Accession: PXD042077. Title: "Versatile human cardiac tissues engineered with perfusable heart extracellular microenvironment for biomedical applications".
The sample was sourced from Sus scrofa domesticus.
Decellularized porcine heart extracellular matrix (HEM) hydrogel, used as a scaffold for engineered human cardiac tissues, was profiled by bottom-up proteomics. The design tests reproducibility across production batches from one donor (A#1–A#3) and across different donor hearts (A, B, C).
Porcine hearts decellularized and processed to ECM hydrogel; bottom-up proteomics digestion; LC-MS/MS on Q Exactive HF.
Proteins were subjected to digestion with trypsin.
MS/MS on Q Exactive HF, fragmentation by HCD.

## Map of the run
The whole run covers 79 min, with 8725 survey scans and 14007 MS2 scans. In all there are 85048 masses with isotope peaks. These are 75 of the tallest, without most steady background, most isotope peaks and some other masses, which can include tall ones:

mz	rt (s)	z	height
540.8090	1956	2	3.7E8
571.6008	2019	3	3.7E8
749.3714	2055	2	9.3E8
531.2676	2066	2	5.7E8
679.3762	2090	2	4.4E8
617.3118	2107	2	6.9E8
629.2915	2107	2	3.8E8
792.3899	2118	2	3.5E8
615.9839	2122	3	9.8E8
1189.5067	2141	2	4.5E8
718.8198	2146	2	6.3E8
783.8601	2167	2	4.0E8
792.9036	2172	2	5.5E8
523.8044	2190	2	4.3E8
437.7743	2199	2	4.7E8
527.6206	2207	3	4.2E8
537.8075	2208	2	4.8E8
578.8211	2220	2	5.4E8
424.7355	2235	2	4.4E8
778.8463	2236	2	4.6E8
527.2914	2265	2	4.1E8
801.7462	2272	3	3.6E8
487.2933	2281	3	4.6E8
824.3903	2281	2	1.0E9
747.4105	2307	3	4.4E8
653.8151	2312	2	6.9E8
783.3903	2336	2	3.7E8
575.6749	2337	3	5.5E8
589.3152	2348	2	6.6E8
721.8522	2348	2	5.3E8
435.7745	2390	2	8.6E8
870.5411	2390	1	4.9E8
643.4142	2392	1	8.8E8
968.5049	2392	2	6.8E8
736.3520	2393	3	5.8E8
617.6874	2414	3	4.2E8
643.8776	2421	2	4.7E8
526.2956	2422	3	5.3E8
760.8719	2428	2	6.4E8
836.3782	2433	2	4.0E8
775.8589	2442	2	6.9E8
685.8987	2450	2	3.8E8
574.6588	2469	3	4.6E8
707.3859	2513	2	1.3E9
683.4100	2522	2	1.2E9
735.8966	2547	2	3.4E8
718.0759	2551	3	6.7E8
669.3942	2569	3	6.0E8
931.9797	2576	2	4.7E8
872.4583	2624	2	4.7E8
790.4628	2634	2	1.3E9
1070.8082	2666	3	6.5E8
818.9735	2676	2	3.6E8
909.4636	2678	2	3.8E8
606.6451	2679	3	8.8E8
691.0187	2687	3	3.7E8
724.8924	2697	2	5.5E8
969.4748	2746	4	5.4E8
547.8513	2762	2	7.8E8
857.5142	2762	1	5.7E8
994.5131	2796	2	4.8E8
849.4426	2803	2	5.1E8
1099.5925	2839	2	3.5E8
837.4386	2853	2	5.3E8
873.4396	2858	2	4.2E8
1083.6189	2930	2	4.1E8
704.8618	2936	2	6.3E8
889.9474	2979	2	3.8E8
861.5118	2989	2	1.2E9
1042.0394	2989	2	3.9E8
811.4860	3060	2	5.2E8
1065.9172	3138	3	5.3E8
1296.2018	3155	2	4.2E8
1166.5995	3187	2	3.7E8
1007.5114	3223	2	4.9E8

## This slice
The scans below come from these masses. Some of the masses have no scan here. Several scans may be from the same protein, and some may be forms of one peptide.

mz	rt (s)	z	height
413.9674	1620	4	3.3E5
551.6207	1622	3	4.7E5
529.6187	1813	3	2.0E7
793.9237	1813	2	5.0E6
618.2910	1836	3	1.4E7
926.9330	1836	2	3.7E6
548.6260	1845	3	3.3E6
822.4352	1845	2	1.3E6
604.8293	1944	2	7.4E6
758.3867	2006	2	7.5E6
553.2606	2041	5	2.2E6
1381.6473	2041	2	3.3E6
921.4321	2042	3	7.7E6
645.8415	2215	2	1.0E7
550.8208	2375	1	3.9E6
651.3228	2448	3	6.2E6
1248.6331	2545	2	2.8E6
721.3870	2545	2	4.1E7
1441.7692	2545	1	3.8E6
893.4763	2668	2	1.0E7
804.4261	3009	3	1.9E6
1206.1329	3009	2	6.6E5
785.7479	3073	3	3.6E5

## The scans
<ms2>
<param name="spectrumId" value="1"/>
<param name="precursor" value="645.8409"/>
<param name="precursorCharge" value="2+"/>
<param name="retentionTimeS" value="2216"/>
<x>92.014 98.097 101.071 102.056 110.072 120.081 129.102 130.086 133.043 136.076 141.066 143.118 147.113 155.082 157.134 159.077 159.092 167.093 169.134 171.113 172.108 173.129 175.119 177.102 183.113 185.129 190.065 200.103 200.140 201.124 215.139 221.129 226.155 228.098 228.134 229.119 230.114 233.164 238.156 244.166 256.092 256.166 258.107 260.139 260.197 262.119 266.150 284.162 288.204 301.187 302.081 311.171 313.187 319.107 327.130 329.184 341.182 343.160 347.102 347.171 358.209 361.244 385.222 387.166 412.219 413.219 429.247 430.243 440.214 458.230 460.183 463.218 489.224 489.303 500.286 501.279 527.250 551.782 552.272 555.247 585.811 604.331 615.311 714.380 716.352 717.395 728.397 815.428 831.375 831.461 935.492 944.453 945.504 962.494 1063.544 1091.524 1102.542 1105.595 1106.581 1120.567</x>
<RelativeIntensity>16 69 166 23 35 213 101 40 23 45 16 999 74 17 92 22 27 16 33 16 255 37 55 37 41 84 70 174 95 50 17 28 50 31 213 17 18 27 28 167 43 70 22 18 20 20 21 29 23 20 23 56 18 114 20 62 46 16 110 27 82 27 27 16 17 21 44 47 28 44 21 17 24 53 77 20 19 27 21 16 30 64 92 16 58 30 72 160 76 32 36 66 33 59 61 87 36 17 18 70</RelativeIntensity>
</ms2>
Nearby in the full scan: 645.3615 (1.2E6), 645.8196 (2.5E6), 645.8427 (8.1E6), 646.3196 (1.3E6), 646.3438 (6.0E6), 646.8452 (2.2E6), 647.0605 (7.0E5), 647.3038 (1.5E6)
Assignments: none
Possible identities: none found

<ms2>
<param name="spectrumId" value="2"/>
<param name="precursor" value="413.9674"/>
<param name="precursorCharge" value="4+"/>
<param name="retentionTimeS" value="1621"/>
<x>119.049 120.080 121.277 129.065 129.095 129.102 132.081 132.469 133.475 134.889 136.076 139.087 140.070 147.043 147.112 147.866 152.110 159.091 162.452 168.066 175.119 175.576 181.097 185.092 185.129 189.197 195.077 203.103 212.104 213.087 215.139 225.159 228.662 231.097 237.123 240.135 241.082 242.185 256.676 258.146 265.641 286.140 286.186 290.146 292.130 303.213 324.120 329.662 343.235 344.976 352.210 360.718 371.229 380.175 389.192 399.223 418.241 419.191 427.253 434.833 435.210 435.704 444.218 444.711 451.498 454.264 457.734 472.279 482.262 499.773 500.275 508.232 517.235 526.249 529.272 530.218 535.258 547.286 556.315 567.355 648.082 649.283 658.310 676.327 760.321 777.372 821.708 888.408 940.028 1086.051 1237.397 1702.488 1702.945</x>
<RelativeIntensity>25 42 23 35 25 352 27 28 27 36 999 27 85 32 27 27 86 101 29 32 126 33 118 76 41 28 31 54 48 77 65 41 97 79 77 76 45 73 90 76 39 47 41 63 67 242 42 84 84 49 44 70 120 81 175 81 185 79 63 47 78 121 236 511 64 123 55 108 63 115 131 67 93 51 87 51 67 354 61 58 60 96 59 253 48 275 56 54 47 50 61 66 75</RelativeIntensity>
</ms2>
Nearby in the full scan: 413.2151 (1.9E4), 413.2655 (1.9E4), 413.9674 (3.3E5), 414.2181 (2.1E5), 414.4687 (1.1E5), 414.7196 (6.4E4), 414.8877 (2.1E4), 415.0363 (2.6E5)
Assignments:
147.11 → y1 +K
303.21 → y2 +R
152.11 → y2^2
418.24 → y3 +D
547.29 → y4 +E
676.33 → y5 +E
777.37 → y6 +T
389.19 → y6^2
242.19 → b2 +IK
371.23 → b3 +E
129.10 → y1-18
286.19 → y2-17
529.27 → y4-18
658.31 → y5-18
329.66 → y5-18^2
888.41 → y7-17
444.22 → y7-18^2
444.71 → y7-17^2
225.16 → b2-17
567.36 → b5-18
343.24 → a3
203.10 → int. TE-28
213.09 → int. TE-18
215.14 → int. LT
231.10 → int. TE
240.14 → int. KE-18
258.15 → int. KE
292.13 → int. YQ
472.28 → int. KELT
530.22 → int. EEDR
136.08 → Imm-Y
Possible identities:
#1 IKELTYQTEEDRK (prob. 98%)
From: Myosin-7 (MYH7, P79293)

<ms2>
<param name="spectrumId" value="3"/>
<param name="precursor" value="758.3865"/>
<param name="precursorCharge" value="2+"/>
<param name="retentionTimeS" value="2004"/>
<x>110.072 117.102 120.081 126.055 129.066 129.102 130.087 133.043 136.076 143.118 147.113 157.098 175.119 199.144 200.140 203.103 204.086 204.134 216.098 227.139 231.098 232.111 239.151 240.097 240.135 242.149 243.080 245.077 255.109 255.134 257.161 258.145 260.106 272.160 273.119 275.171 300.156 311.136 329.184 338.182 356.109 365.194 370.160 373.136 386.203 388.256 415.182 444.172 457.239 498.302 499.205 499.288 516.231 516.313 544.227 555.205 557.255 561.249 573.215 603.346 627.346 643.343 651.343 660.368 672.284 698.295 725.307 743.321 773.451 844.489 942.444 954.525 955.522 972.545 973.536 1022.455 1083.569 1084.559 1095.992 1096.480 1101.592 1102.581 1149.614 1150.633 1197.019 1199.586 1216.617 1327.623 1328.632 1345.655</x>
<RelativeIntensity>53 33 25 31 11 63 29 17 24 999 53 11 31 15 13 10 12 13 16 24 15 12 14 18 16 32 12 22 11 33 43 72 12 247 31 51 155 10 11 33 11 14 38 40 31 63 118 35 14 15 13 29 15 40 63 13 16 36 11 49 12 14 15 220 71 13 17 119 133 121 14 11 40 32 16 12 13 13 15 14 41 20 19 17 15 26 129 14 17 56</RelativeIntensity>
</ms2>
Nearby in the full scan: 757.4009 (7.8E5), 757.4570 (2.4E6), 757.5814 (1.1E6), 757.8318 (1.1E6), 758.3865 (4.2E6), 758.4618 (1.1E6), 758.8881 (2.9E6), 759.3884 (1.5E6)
Assignments:
147.11 → y1 +K
275.17 → y2 +Q
388.26 → y3 +L
516.31 → y4 +Q
603.35 → y5 +S
660.37 → y6 +G
773.45 → y7 +L
844.49 → y8 +A
972.55 → y9 +Q
1101.59 → y10 +E
1216.62 → y11 +D
1345.66 → y12 +E
300.16 → b2 +[+57.0215]-IE
415.18 → b3 +D
544.23 → b4 +E
672.28 → b5 +Q
743.32 → b6 +A
129.10 → y1-18
130.09 → y1-17
257.16 → y2-18
258.15 → y2-17
498.30 → y4-18
499.29 → y4-17
643.34 → y6-17
955.52 → y9-17
1084.56 → y10-17
1199.59 → y11-17
1328.63 → y12-17
725.31 → b6-18
143.12 → a1
272.16 → a2
516.23 → a4
216.10 → int. SQ
242.15 → int. QL
245.08 → int. ED
255.11 → int. GSQ-18
273.12 → int. GSQ
329.18 → int. SQL
373.14 → int. DEQ
386.20 → int. LGSQ
444.17 → int. DEQA
457.24 → int. SQLQ
Possible identities:
#1 [+57.0215]-IEDEQALGSQLQK (prob. 85%)
#2 other (prob. 15%)
From: Myosin-7 (MYH7, P79293)

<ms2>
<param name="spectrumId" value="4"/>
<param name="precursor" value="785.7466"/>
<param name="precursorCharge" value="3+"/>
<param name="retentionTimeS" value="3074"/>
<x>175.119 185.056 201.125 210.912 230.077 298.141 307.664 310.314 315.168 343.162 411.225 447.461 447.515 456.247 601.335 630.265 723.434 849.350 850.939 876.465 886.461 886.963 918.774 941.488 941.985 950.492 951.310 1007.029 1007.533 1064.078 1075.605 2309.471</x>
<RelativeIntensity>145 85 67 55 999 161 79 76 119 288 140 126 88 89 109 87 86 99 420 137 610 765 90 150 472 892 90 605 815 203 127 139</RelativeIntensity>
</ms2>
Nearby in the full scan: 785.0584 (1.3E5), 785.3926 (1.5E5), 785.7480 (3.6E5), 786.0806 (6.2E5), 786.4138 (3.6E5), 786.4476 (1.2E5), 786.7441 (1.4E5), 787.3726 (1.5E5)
Assignments:
175.12 → y1 +R
850.94 → y14^2
886.46 → y15^2 +A
950.49 → y16^2 +Q
1007.03 → y17^2 +L
230.08 → b2 +NN[+0.9840]
343.16 → b3 +L
456.25 → b4 +L
941.49 → y16-18^2
941.99 → y16-17^2
315.17 → a3
886.96 → y15^2 13C
1007.53 → y17^2 13C
Possible identities:
#1 NN[+0.9840]LLQAELEELRAVVEQTER (prob. 55%)
#2 N[+0.9840]NLLQAELEELRAVVEQTER (prob. 35%)
From: Myosin-7 (MYH7, P79293)

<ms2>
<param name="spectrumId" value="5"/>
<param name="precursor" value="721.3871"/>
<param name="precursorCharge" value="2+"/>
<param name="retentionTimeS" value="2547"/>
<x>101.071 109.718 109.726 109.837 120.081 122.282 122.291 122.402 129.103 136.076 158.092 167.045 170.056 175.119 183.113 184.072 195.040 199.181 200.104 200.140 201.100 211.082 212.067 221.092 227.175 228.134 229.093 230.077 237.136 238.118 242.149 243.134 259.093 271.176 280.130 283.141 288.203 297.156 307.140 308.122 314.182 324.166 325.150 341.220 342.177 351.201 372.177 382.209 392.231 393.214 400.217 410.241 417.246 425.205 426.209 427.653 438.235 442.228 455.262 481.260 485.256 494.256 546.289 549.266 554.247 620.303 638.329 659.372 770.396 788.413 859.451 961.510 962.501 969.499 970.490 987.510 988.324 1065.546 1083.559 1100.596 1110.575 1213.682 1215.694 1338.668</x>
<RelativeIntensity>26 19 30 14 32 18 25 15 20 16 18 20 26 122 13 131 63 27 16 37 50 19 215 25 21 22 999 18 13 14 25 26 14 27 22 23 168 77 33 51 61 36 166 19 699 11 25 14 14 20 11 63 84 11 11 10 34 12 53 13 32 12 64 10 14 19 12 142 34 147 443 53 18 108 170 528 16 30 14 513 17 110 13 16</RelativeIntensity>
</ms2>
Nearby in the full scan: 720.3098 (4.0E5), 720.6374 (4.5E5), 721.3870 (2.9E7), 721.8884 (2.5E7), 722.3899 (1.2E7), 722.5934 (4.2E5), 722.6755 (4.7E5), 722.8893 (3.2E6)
Assignments:
175.12 → y1 +R
288.20 → y2 +L
417.25 → y3 +E
546.29 → y4 +E
659.37 → y5 +L
788.41 → y6 +E
859.45 → y7 +A
987.51 → y8 +Q
494.26 → y8^2
1100.60 → y9 +L
1213.68 → y10 +L
229.09 → b2 +NN
342.18 → b3 +L
455.26 → b4 +L
158.09 → y1-17
271.18 → y2-17
400.22 → y3-17
969.50 → y8-18
970.49 → y8-17
485.26 → y8-18^2
1083.56 → y9-17
211.08 → b2-18
212.07 → b2-17
324.17 → b3-18
325.15 → b3-17
438.24 → b4-17
201.10 → a2
314.18 → a3
199.18 → int. LL-28
200.10 → int. QA
200.14 → int. NL-28
227.18 → int. LL
228.13 → int. NL
242.15 → int. LQ
243.13 → int. EL
259.09 → int. EE
341.22 → int. NLL
372.18 → int. ELE
442.23 → int. LQAE
101.07 → Imm-Q
Possible identities:
#1 NNLLQAELEELR (prob. 99%)
From: Myosin-7 (MYH7, P79293)

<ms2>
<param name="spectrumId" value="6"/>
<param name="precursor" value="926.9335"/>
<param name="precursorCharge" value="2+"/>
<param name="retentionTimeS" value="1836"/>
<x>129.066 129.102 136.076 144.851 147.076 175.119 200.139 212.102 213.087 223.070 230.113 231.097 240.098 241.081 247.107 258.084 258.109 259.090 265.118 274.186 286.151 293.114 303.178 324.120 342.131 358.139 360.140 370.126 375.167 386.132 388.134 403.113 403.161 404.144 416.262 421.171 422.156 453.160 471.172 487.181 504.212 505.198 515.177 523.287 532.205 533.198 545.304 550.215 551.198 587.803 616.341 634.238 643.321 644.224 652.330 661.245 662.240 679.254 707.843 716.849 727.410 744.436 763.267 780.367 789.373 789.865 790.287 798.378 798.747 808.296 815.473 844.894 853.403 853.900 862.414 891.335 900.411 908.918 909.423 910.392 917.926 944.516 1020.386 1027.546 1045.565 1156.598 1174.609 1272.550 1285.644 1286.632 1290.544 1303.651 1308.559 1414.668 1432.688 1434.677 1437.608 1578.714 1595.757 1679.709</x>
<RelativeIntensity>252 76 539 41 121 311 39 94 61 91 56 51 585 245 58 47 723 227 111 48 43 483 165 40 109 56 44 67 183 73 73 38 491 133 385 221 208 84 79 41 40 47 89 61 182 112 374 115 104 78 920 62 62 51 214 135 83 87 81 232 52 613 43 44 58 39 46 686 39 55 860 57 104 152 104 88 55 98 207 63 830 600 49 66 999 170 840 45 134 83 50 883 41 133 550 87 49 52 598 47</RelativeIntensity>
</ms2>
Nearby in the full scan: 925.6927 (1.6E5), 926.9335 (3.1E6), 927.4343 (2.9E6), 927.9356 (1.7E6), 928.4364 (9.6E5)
Assignments:
175.12 → y1 +R
303.18 → y2 +Q
416.26 → y3 +L
545.30 → y4 +E
616.34 → y5 +A
744.44 → y6 +K
815.47 → y7 +A
944.52 → y8 +E
1045.57 → y9 +T
523.29 → y9^2
1174.61 → y10 +E
587.80 → y10^2
1303.65 → y11 +E
652.33 → y11^2
1432.69 → y12 +E
716.85 → y12^2
1595.76 → y13 +Y
798.38 → y13^2
862.41 → y14^2 +Q
258.11 → b2 +EQ
421.17 → b3 +Y
550.22 → b4 +E
679.25 → b5 +E
808.30 → b6 +E
1308.56 → b11
1437.61 → b12 +E
286.15 → y2-17
727.41 → y6-17
1027.55 → y9-18
1156.60 → y10-18
1285.64 → y11-18
1286.63 → y11-17
643.32 → y11-18^2
707.84 → y12-18^2
789.37 → y13-18^2
789.87 → y13-17^2
853.40 → y14-18^2
853.90 → y14-17^2
240.10 → b2-18
241.08 → b2-17
403.16 → b3-18
404.14 → b3-17
532.21 → b4-18
661.25 → b5-18
790.29 → b6-18
891.34 → b7-18
1020.39 → b8-18
1290.54 → b11-18
230.11 → a2
917.93 → prec-18^2
200.14 → int. AK
213.09 → int. ET-18
231.10 → int. ET
259.09 → int. EE
265.12 → int. YE-28
293.11 → int. YE
342.13 → int. EET-18
360.14 → int. EET
370.13 → int. EEE-18
388.13 → int. EEE
422.16 → int. YEE
551.20 → int. YEEE
136.08 → Imm-Y
Possible identities:
#1 EQYEEETEAKAELQR (prob. 99%)
From: Myosin-7 (MYH7, P79293)

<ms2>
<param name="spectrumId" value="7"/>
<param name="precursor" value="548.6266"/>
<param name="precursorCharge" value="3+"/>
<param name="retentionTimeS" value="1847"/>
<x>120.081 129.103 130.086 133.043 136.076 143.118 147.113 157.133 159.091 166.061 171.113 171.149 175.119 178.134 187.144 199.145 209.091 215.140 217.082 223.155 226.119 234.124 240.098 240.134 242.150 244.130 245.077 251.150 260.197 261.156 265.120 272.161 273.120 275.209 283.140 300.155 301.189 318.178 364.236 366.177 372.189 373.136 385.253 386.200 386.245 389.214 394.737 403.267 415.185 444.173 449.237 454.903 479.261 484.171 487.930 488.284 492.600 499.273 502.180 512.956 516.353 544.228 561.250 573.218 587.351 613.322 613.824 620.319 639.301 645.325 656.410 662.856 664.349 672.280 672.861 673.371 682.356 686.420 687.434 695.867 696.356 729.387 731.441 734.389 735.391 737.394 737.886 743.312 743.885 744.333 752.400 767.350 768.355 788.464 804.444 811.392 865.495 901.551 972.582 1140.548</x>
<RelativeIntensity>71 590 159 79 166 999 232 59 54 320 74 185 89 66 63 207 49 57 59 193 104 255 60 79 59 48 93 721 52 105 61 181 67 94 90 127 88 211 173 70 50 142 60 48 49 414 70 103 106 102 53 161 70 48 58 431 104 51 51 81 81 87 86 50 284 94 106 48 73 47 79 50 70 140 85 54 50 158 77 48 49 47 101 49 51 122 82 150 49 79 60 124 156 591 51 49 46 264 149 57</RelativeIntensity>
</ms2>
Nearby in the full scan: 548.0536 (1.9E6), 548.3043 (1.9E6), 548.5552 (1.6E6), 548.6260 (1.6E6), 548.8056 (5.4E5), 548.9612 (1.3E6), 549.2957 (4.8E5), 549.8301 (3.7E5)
Against scan 3, this peptide measures about 128.10 Da heavier. The peaks in common include that scan's b2, b3, b4, b5, b6 and y1. Shifted by that mass: that scan's y2 to 403.27 (y3 here), y3 to 516.35 (y4 here), y5 to 731.44 (y6 here), y6 to 788.46 (y7 here), y7 to 901.55 (y8 here).
Assignments:
147.11 → y1 +K
275.21 → y2 +K
403.27 → y3 +Q
516.35 → y4 +L
731.44 → y6 +SQ
788.46 → y7 +G
394.74 → y7^2
901.55 → y8 +L
972.58 → y9 +A
672.86 → y12^2 +DEQ
737.39 → y13^2 +E
171.11 → b1 +[+57.0215]-I
300.16 → b2 +E
415.19 → b3 +D
544.23 → b4 +E
672.28 → b5 +Q
743.31 → b6 +A
129.10 → y1-18
130.09 → y1-17
386.25 → y3-17
664.35 → y12-17^2
143.12 → a1
272.16 → a2
242.15 → int. ALG
273.12 → int. GSQ
373.14 → int. DEQ
444.17 → int. DEQA
502.18 → int. EDEQ
Possible identities:
#1 [+57.0215]-IEDEQALGSQLQKK (prob. 85%)
#2 other (prob. 15%)
From: Myosin-7 (MYH7, P79293)

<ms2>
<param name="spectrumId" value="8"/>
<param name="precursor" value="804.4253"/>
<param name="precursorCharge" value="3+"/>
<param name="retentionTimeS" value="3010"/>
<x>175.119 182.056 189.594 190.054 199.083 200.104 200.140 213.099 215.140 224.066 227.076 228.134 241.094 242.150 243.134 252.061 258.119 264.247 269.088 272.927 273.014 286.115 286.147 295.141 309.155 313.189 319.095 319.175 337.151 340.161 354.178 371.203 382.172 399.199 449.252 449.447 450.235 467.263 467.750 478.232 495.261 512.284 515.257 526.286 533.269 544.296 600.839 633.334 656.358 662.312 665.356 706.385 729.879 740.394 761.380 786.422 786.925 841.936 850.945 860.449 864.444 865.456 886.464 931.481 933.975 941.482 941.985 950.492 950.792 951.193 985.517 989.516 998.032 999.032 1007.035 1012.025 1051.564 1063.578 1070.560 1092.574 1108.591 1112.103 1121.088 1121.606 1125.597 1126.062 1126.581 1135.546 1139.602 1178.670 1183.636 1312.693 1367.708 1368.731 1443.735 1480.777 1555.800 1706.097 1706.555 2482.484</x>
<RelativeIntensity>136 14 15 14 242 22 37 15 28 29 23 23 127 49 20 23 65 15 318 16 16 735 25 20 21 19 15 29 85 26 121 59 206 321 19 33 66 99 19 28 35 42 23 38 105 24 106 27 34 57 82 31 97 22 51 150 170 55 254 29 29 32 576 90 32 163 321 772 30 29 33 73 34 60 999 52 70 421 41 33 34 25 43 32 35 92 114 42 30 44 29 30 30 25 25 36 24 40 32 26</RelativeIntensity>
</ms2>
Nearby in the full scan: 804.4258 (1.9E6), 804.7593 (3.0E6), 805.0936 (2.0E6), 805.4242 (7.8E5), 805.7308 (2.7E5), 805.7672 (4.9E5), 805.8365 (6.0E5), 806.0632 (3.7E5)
Assignments:
175.12 → y1 +R
533.27 → y4 +QTE
662.31 → y5 +E
761.38 → y6 +V
860.45 → y7 +V
931.48 → y8 +A
544.30 → y9^2 +R
600.84 → y10^2 +L
665.36 → y11^2 +E
729.88 → y12^2 +E
786.42 → y13^2 +L
850.95 → y14^2 +E
886.46 → y15^2 +A
950.49 → y16^2 +Q
1007.04 → y17^2 +L
1063.58 → y18^2 +L
286.12 → b2 +[+57.0215]-NN
399.20 → b3 +L
512.28 → b4 +L
1480.78 → b12
515.26 → y4-18
1070.56 → y9-17
1183.64 → y10-17
1312.69 → y11-17
656.36 → y11-18^2
841.94 → y14-18^2
941.48 → y16-18^2
941.99 → y16-17^2
998.03 → y17-18^2
269.09 → b2-17
382.17 → b3-17
495.26 → b4-17
258.12 → a2
371.20 → a3
200.10 → int. QA
200.14 → int. NL-28
215.14 → int. EL-28
228.13 → int. NL
242.15 → int. LQ
243.13 → int. EL
313.19 → int. LQA
786.93 → y13^2 13C
Possible identities:
#1 [+57.0215]-NNLLQAELEELRAVVEQTER (prob. 45%)
#2 other (prob. 55%)
From: Myosin-7 (MYH7, P79293), if the peptide is right

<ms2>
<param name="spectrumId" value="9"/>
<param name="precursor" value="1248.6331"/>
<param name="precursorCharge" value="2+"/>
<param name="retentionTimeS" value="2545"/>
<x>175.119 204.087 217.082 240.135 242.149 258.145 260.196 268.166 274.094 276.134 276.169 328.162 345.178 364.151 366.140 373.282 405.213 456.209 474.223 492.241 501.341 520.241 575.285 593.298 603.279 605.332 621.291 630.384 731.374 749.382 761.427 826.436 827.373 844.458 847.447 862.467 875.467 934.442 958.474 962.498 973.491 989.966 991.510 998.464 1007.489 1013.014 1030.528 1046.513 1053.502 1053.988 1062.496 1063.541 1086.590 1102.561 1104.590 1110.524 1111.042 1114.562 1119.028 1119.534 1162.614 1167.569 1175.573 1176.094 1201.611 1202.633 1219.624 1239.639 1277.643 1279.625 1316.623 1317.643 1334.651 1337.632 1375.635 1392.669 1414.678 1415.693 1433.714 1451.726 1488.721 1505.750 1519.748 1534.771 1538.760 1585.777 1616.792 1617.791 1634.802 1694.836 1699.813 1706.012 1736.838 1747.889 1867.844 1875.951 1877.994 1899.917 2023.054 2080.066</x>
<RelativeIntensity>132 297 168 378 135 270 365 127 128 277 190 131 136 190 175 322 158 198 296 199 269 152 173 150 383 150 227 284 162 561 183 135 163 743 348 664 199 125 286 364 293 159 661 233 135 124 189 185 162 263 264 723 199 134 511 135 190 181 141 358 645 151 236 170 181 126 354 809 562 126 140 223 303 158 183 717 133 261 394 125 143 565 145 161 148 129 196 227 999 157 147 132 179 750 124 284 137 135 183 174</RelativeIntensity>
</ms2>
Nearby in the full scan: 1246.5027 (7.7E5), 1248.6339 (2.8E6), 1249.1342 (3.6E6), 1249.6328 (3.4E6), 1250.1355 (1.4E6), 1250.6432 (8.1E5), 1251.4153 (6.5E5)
Assignments:
260.20 → y2 +IK
373.28 → y3 +I
501.34 → y4 +Q
630.38 → y5 +E
761.43 → y6 +M
875.47 → y7 +N
962.50 → y8 +S
1063.54 → y9 +T
1162.61 → y10 +V
1277.64 → y11 +D
1392.67 → y12 +D
1505.75 → y13 +L
1634.80 → y14 +E
1747.89 → y15 +L
1875.95 → y16 +K
2023.05 → y17 +F
258.15 → b2 +EK
345.18 → b3 +S
474.22 → b4 +E
621.29 → b5 +F
749.38 → b6 +K
862.47 → b7 +L
991.51 → b8 +E
1104.59 → b9 +L
1219.62 → b10 +D
1334.65 → b11 +D
1433.71 → b12 +V
1534.77 → b13 +T
998.46 → b17^2
1062.50 → b18^2 +Q
1119.03 → b19^2 +I
1175.57 → b20^2 +I
1046.51 → y9-17
1375.64 → y12-17
1488.72 → y13-17
1616.79 → y14-18
1617.79 → y14-17
1111.04 → y19-18^2
240.14 → b2-18
456.21 → b4-18
603.28 → b5-18
731.37 → b6-18
844.46 → b7-18
973.49 → b8-18
1086.59 → b9-18
1201.61 → b10-18
1316.62 → b11-18
1317.64 → b11-17
1415.69 → b12-18
989.97 → b17-17^2
1053.50 → b18-18^2
1053.99 → b18-17^2
1110.52 → b19-17^2
593.30 → a5
1239.64 → prec-18^2
217.08 → int. SE
242.15 → int. QI
276.17 → int. FK
364.15 → int. SEF
405.21 → int. EFK
1119.53 → b19^2 13C
Possible identities:
#1 EKSEFKLELDDVTSNMEQIIK (prob. 99%)
From: Myosin-7 (MYH7, P79293)

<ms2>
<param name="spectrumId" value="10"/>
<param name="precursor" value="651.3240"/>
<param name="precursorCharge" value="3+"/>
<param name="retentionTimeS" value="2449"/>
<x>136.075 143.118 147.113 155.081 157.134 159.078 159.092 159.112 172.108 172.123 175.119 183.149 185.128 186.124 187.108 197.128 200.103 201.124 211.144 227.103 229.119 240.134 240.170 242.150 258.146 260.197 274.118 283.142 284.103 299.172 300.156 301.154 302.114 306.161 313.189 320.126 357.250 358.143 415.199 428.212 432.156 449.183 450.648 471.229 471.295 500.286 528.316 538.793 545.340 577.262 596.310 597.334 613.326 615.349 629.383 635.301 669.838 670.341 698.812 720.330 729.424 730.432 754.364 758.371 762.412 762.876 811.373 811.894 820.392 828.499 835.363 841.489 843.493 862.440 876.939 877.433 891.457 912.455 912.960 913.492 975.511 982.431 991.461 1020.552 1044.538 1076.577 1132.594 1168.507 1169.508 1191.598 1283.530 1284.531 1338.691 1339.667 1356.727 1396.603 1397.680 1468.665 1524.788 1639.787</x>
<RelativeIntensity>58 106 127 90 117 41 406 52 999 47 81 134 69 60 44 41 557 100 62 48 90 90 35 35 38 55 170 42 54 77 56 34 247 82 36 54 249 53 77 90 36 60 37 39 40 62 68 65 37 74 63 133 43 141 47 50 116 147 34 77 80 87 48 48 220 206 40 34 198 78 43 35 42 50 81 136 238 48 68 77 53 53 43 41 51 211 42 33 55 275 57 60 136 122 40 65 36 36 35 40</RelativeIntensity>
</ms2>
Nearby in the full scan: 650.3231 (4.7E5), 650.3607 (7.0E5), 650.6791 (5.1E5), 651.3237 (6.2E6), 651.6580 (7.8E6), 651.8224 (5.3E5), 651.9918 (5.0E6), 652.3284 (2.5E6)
Assignments:
147.11 → y1 +K
260.20 → y2 +I
357.25 → y3 +P
471.30 → y4 +N
528.32 → y5 +G
615.35 → y6 +S
762.41 → y7 +F
891.46 → y8 +E
1076.58 → y10 +GK
538.79 → y10^2
1191.60 → y11 +D
596.31 → y11^2
1338.69 → y12 +F
669.84 → y12^2
762.88 → y13^2 +W
1639.79 → y14 +D
820.39 → y14^2
876.94 → y15^2 +I
912.46 → y16^2 +A
200.10 → b2 +[+57.0215]-AA
313.19 → b3 +I
428.21 → b4 +D
597.33 → y6-18
299.17 → y6-18^2
754.36 → y13-17^2
811.89 → y14-17^2
172.11 → a2
157.13 → int. AI-28
183.15 → int. PI-28
185.13 → int. AI
186.12 → int. GK
201.12 → int. ID-28
211.14 → int. PI
229.12 → int. ID
240.13 → int. KE-18
258.15 → int. KE
274.12 → int. DW-28
300.16 → int. AID
302.11 → int. DW
320.13 → int. FDG
415.20 → int. IDW
449.18 → int. DWF
159.09 → Imm-W
670.34 → y12^2 13C
912.96 → y16^2 13C
Possible identities:
#1 [+57.0215]-AAIDWFDGKEFSGNPIK (prob. 85%)
#2 other (prob. 15%)
From: RNA-binding protein FUS (A0A8D1BFN1)

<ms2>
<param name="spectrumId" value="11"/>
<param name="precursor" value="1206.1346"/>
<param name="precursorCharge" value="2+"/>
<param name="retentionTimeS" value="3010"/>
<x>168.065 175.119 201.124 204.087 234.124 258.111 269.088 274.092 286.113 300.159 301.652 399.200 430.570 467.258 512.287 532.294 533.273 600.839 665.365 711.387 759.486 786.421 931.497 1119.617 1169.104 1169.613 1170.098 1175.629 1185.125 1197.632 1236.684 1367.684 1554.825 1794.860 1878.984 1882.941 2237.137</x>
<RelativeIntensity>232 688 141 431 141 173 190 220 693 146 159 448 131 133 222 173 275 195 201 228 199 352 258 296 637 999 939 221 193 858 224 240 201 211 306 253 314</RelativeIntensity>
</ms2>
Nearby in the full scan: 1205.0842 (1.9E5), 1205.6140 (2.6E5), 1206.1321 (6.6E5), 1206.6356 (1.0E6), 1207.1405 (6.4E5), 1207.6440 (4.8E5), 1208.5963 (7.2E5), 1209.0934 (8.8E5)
Assignments:
175.12 → y1 +R
533.27 → y4 +QTE
931.50 → y8
600.84 → y10^2 +LR
665.37 → y11^2 +E
786.42 → y13^2 +LE
286.11 → b2 +[+57.0215]-NN
399.20 → b3 +L
512.29 → b4 +L
711.39 → b6 +QA
1878.98 → b16
2237.14 → b19 +QTE
1554.83 → y13-17
1882.94 → y16-17
269.09 → b2-17
1197.63 → prec-17^2
258.11 → int. EQ
Possible identities:
#1 [+57.0215]-NNLLQAELEELRAVVEQTER (prob. 70%)
#2 other (prob. 30%)
From: Myosin-7 (MYH7, P79293), if the peptide is right

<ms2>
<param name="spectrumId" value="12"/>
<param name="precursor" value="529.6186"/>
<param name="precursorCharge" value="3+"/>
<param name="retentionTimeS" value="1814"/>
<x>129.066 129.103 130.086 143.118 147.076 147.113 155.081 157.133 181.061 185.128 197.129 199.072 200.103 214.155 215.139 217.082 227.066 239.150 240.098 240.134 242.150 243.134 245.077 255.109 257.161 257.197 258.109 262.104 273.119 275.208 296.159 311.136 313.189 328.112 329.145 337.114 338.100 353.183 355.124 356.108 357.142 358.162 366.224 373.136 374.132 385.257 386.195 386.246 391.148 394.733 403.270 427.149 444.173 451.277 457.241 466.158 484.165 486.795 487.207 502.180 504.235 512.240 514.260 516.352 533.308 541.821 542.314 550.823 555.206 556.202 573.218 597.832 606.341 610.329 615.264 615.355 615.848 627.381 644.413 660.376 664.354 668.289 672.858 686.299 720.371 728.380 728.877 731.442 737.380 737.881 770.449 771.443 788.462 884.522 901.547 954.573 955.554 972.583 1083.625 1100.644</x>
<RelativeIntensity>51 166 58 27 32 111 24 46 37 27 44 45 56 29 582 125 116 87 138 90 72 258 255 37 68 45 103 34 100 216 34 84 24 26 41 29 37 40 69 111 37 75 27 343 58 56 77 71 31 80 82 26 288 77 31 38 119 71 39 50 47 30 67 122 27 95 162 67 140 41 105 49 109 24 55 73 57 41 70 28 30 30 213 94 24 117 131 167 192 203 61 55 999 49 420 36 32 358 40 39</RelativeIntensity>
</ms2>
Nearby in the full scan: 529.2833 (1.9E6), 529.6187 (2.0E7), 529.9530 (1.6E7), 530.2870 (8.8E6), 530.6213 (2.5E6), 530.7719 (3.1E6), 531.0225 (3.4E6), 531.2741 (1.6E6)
Compared with scan 7, this peptide measures about 57.02 Da lighter. Shared peaks include that scan's y4, y6, y7, y7^2, y8, y9, y12^2 and y13^2. Shifted by that mass: that scan's b2 to 243.13, b3 to 358.16, b4 to 487.21, b5 to 615.26, b6 to 686.30.
Assignments:
147.11 → y1 +K
275.21 → y2 +K
403.27 → y3 +Q
516.35 → y4 +L
644.41 → y5 +Q
731.44 → y6 +S
366.22 → y6^2
788.46 → y7 +G
394.73 → y7^2
901.55 → y8 +L
451.28 → y8^2
972.58 → y9 +A
486.80 → y9^2
1100.64 → y10 +Q
550.82 → y10^2
615.36 → y11^2 +E
672.86 → y12^2 +D
737.38 → y13^2 +E
243.13 → b2 +IE
358.16 → b3 +D
487.21 → b4 +E
615.26 → b5 +Q
686.30 → b6 +A
129.10 → y1-18
130.09 → y1-17
257.20 → y2-18
385.26 → y3-18
386.25 → y3-17
627.38 → y5-17
770.45 → y7-18
771.44 → y7-17
884.52 → y8-17
954.57 → y9-18
955.55 → y9-17
1083.63 → y10-17
541.82 → y10-18^2
542.31 → y10-17^2
606.34 → y11-18^2
664.35 → y12-17^2
728.38 → y13-18^2
728.88 → y13-17^2
668.29 → b6-18
215.14 → a2
157.13 → int. AL-28
185.13 → int. AL
200.10 → int. QA
214.16 → int. QL-28
217.08 → int. ED-28
227.07 → int. ED-18
240.10 → int. EQ-18
242.15 → int. QL
245.08 → int. ED
255.11 → int. GSQ-18
257.16 → int. QK
258.11 → int. EQ
273.12 → int. GSQ
311.14 → int. EQA-18
313.19 → int. QAL
329.15 → int. EQA
355.12 → int. DEQ-18
373.14 → int. DEQ
444.17 → int. DEQA
457.24 → int. SQLQ
502.18 → int. EDEQ
737.88 → y13^2 13C
Possible identities:
#1 IEDEQALGSQLQKK (prob. 99%)
From: Myosin-7 (MYH7, P79293)

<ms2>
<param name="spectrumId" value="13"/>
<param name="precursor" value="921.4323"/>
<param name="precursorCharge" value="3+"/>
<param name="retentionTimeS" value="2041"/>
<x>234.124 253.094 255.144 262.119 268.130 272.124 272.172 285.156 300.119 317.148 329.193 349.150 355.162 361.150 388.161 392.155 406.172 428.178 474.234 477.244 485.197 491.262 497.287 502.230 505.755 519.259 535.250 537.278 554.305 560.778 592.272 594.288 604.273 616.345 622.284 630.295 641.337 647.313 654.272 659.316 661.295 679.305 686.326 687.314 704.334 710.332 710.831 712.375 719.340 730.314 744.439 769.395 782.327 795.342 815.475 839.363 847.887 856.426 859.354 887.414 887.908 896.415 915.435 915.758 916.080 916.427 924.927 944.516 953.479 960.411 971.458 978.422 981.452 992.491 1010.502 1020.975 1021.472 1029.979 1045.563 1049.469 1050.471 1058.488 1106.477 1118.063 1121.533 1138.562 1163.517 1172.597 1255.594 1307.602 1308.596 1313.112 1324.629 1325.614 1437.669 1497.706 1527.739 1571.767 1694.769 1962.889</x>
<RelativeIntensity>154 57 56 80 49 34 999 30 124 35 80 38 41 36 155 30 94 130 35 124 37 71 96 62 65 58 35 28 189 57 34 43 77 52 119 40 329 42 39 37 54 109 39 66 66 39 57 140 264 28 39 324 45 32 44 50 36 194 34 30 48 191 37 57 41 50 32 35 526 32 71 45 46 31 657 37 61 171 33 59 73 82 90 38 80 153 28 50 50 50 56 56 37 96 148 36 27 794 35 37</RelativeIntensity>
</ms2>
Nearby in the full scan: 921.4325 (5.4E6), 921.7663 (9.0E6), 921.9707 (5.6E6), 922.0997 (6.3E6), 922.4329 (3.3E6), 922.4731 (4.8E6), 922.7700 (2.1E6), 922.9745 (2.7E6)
Compared with scan 6, this peptide measures about 909.42 Da heavier. Shared peaks include that scan's y5, y6, y7, y8 and y9.
Assignments:
616.35 → y5
744.44 → y6 +K
815.48 → y7 +A
944.52 → y8 +E
1045.56 → y9 +T
1118.06 → y18^2
1255.59 → y20^2 +C[+57.0215]D
1313.11 → y21^2 +D
253.09 → b2 +HD
730.31 → b11^2
859.35 → b13^2 +EE
915.44 → prec-18^3
915.76 → prec-17^3
Possible identities:
#1 HDC[+57.0215]DLLREQYEEETEAKAELQR (prob. 90%)
From: Myosin-7 (MYH7, P79293)

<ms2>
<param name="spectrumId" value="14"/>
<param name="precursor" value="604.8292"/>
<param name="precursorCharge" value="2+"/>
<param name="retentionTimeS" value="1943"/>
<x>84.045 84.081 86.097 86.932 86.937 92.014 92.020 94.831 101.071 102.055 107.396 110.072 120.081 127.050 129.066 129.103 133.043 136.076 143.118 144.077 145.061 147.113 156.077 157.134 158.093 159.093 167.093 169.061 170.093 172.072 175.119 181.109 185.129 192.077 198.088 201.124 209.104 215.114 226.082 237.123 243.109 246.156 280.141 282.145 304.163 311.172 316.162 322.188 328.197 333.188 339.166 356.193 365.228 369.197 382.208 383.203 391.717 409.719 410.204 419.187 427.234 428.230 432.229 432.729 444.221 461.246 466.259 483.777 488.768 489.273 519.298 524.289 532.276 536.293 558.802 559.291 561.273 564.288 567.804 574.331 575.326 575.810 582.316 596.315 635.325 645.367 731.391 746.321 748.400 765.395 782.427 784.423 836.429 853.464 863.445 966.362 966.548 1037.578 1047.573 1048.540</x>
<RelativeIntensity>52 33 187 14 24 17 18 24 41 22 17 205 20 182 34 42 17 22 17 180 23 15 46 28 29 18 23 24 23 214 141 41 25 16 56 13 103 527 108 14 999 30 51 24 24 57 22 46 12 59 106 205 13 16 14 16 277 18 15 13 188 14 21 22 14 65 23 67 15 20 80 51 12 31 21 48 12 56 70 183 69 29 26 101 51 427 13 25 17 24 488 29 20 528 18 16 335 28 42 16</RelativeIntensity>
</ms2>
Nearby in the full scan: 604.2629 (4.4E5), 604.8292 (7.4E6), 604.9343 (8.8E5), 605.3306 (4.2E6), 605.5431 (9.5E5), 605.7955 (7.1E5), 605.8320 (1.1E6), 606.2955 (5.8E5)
Assignments:
175.12 → y1 +R
246.16 → y2 +A
333.19 → y3 +S
461.25 → y4 +Q
574.33 → y5 +L
645.37 → y6 +A
782.43 → y7 +H
391.72 → y7^2
853.46 → y8 +A
966.55 → y9 +L
483.78 → y9^2
1037.58 → y10 +A
519.30 → y10^2
172.07 → b1 +[+57.0215]-N
243.11 → b2 +A
356.19 → b3 +L
427.23 → b4 +A
564.29 → b5 +H
635.33 → b6 +A
158.09 → y1-17
316.16 → y3-17
444.22 → y4-17
765.40 → y7-17
383.20 → y7-17^2
226.08 → b2-17
339.17 → b3-17
410.20 → b4-17
144.08 → a1
215.11 → a2
328.20 → a3
536.29 → a5
596.32 → prec-17^2
157.13 → int. AL-28
181.11 → int. AH-28
185.13 → int. AL
209.10 → int. AH
280.14 → int. AHA
322.19 → int. LAH
84.05 → Imm-Q-17
86.10 → Imm-L/I
101.07 → Imm-Q
110.07 → Imm-H
Possible identities:
#1 [+57.0215]-NALAHALQSAR (prob. 85%)
#2 other (prob. 15%)
From: Myosin-7 (MYH7, P79293)

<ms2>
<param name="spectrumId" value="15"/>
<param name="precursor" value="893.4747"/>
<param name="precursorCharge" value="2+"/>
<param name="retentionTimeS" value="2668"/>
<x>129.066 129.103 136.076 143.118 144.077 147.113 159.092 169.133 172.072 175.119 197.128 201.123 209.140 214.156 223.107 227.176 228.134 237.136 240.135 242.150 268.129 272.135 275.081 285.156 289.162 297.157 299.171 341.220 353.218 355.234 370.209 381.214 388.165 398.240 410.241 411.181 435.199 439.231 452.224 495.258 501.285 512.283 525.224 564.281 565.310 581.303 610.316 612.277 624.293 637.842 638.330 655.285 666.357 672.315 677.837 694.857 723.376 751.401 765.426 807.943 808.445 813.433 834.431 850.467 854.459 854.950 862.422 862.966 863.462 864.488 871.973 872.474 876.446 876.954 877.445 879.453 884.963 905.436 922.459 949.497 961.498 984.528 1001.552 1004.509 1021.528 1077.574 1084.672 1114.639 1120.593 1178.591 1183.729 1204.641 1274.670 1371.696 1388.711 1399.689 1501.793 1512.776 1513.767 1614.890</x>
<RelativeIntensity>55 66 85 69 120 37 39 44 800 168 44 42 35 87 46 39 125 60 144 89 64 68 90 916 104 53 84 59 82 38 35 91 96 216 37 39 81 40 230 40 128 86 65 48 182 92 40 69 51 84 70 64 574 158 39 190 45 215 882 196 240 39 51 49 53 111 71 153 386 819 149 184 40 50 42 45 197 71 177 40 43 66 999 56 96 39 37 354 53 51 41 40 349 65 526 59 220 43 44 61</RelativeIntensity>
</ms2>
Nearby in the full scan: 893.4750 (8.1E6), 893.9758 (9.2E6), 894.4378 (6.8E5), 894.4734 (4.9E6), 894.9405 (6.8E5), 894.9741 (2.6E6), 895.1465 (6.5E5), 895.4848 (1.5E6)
Assignments:
175.12 → y1 +R
961.50 → y8
1274.67 → y11 +EAL
637.84 → y11^2
1388.71 → y12 +N
694.86 → y12^2
1501.79 → y13 +L
751.40 → y13^2
1614.89 → y14 +L
807.94 → y14^2
172.07 → b2 +NG
285.16 → b3 +L
398.24 → b4 +L
512.28 → b5 +N
1371.70 → y12-17
268.13 → b3-17
381.21 → b4-17
495.26 → b5-17
624.29 → b6-17
144.08 → a2
884.96 → prec-17^2
228.13 → int. VGA
341.22 → int. LLN
159.09 → Imm-W
808.45 → y14^2 13C
Possible identities:
#1 NGLLNEALELMVGAWR (prob. 90%)
From: Potassium voltage-gated channel subfamily D member 3 (KCND3, A0A4X1T8V9)

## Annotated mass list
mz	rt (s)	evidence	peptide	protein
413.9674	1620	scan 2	IKELTYQTEEDRK	MYH7
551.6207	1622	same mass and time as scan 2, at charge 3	IKELTYQTEEDRK	MYH7
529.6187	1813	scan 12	IEDEQALGSQLQKK	MYH7
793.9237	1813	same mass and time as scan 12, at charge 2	IEDEQALGSQLQKK	MYH7
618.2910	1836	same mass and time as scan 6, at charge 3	EQYEEETEAKAELQR	MYH7
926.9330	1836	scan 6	EQYEEETEAKAELQR	MYH7
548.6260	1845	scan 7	[+57.0215]-IEDEQALGSQLQKK	MYH7
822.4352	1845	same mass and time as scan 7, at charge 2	[+57.0215]-IEDEQALGSQLQKK	MYH7
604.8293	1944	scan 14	[+57.0215]-NALAHALQSAR	MYH7
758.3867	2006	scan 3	[+57.0215]-IEDEQALGSQLQK	MYH7
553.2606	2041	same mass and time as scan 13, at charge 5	HDC[+57.0215]DLLREQYEEETEAKAELQR	MYH7
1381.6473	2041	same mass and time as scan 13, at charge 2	HDC[+57.0215]DLLREQYEEETEAKAELQR	MYH7
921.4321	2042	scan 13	HDC[+57.0215]DLLREQYEEETEAKAELQR	MYH7
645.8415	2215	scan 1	unknown	-
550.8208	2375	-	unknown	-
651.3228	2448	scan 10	[+57.0215]-AAIDWFDGKEFSGNPIK	RNA-binding protein FUS (A0A8D1BFN1)
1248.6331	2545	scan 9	EKSEFKLELDDVTSNMEQIIK	MYH7
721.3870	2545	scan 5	NNLLQAELEELR	MYH7
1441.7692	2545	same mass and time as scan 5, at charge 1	NNLLQAELEELR	MYH7
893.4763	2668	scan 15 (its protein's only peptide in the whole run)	NGLLNEALELMVGAWR	KCND3 (rests on one peptide)
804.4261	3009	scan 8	[+57.0215]-NNLLQAELEELRAVVEQTER (only a guess)	MYH7, if the peptide is right
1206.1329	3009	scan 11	[+57.0215]-NNLLQAELEELRAVVEQTER (uncertain)	MYH7, if the peptide is right
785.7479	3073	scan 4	NN[+0.9840]LLQAELEELRAVVEQTER (site uncertain)	MYH7

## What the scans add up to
- Scans 2, 3, 4, 5, 6, 7, 9, 12, 13 and 14: 9 peptides of Myosin-7 (MYH7, P79293). These scans cover residues 1094-1107, 1220-1240, 1327-1359, 1678-1697 and 1847-1859 of its 1935 residues. Scans 8 and 11 may belong here too.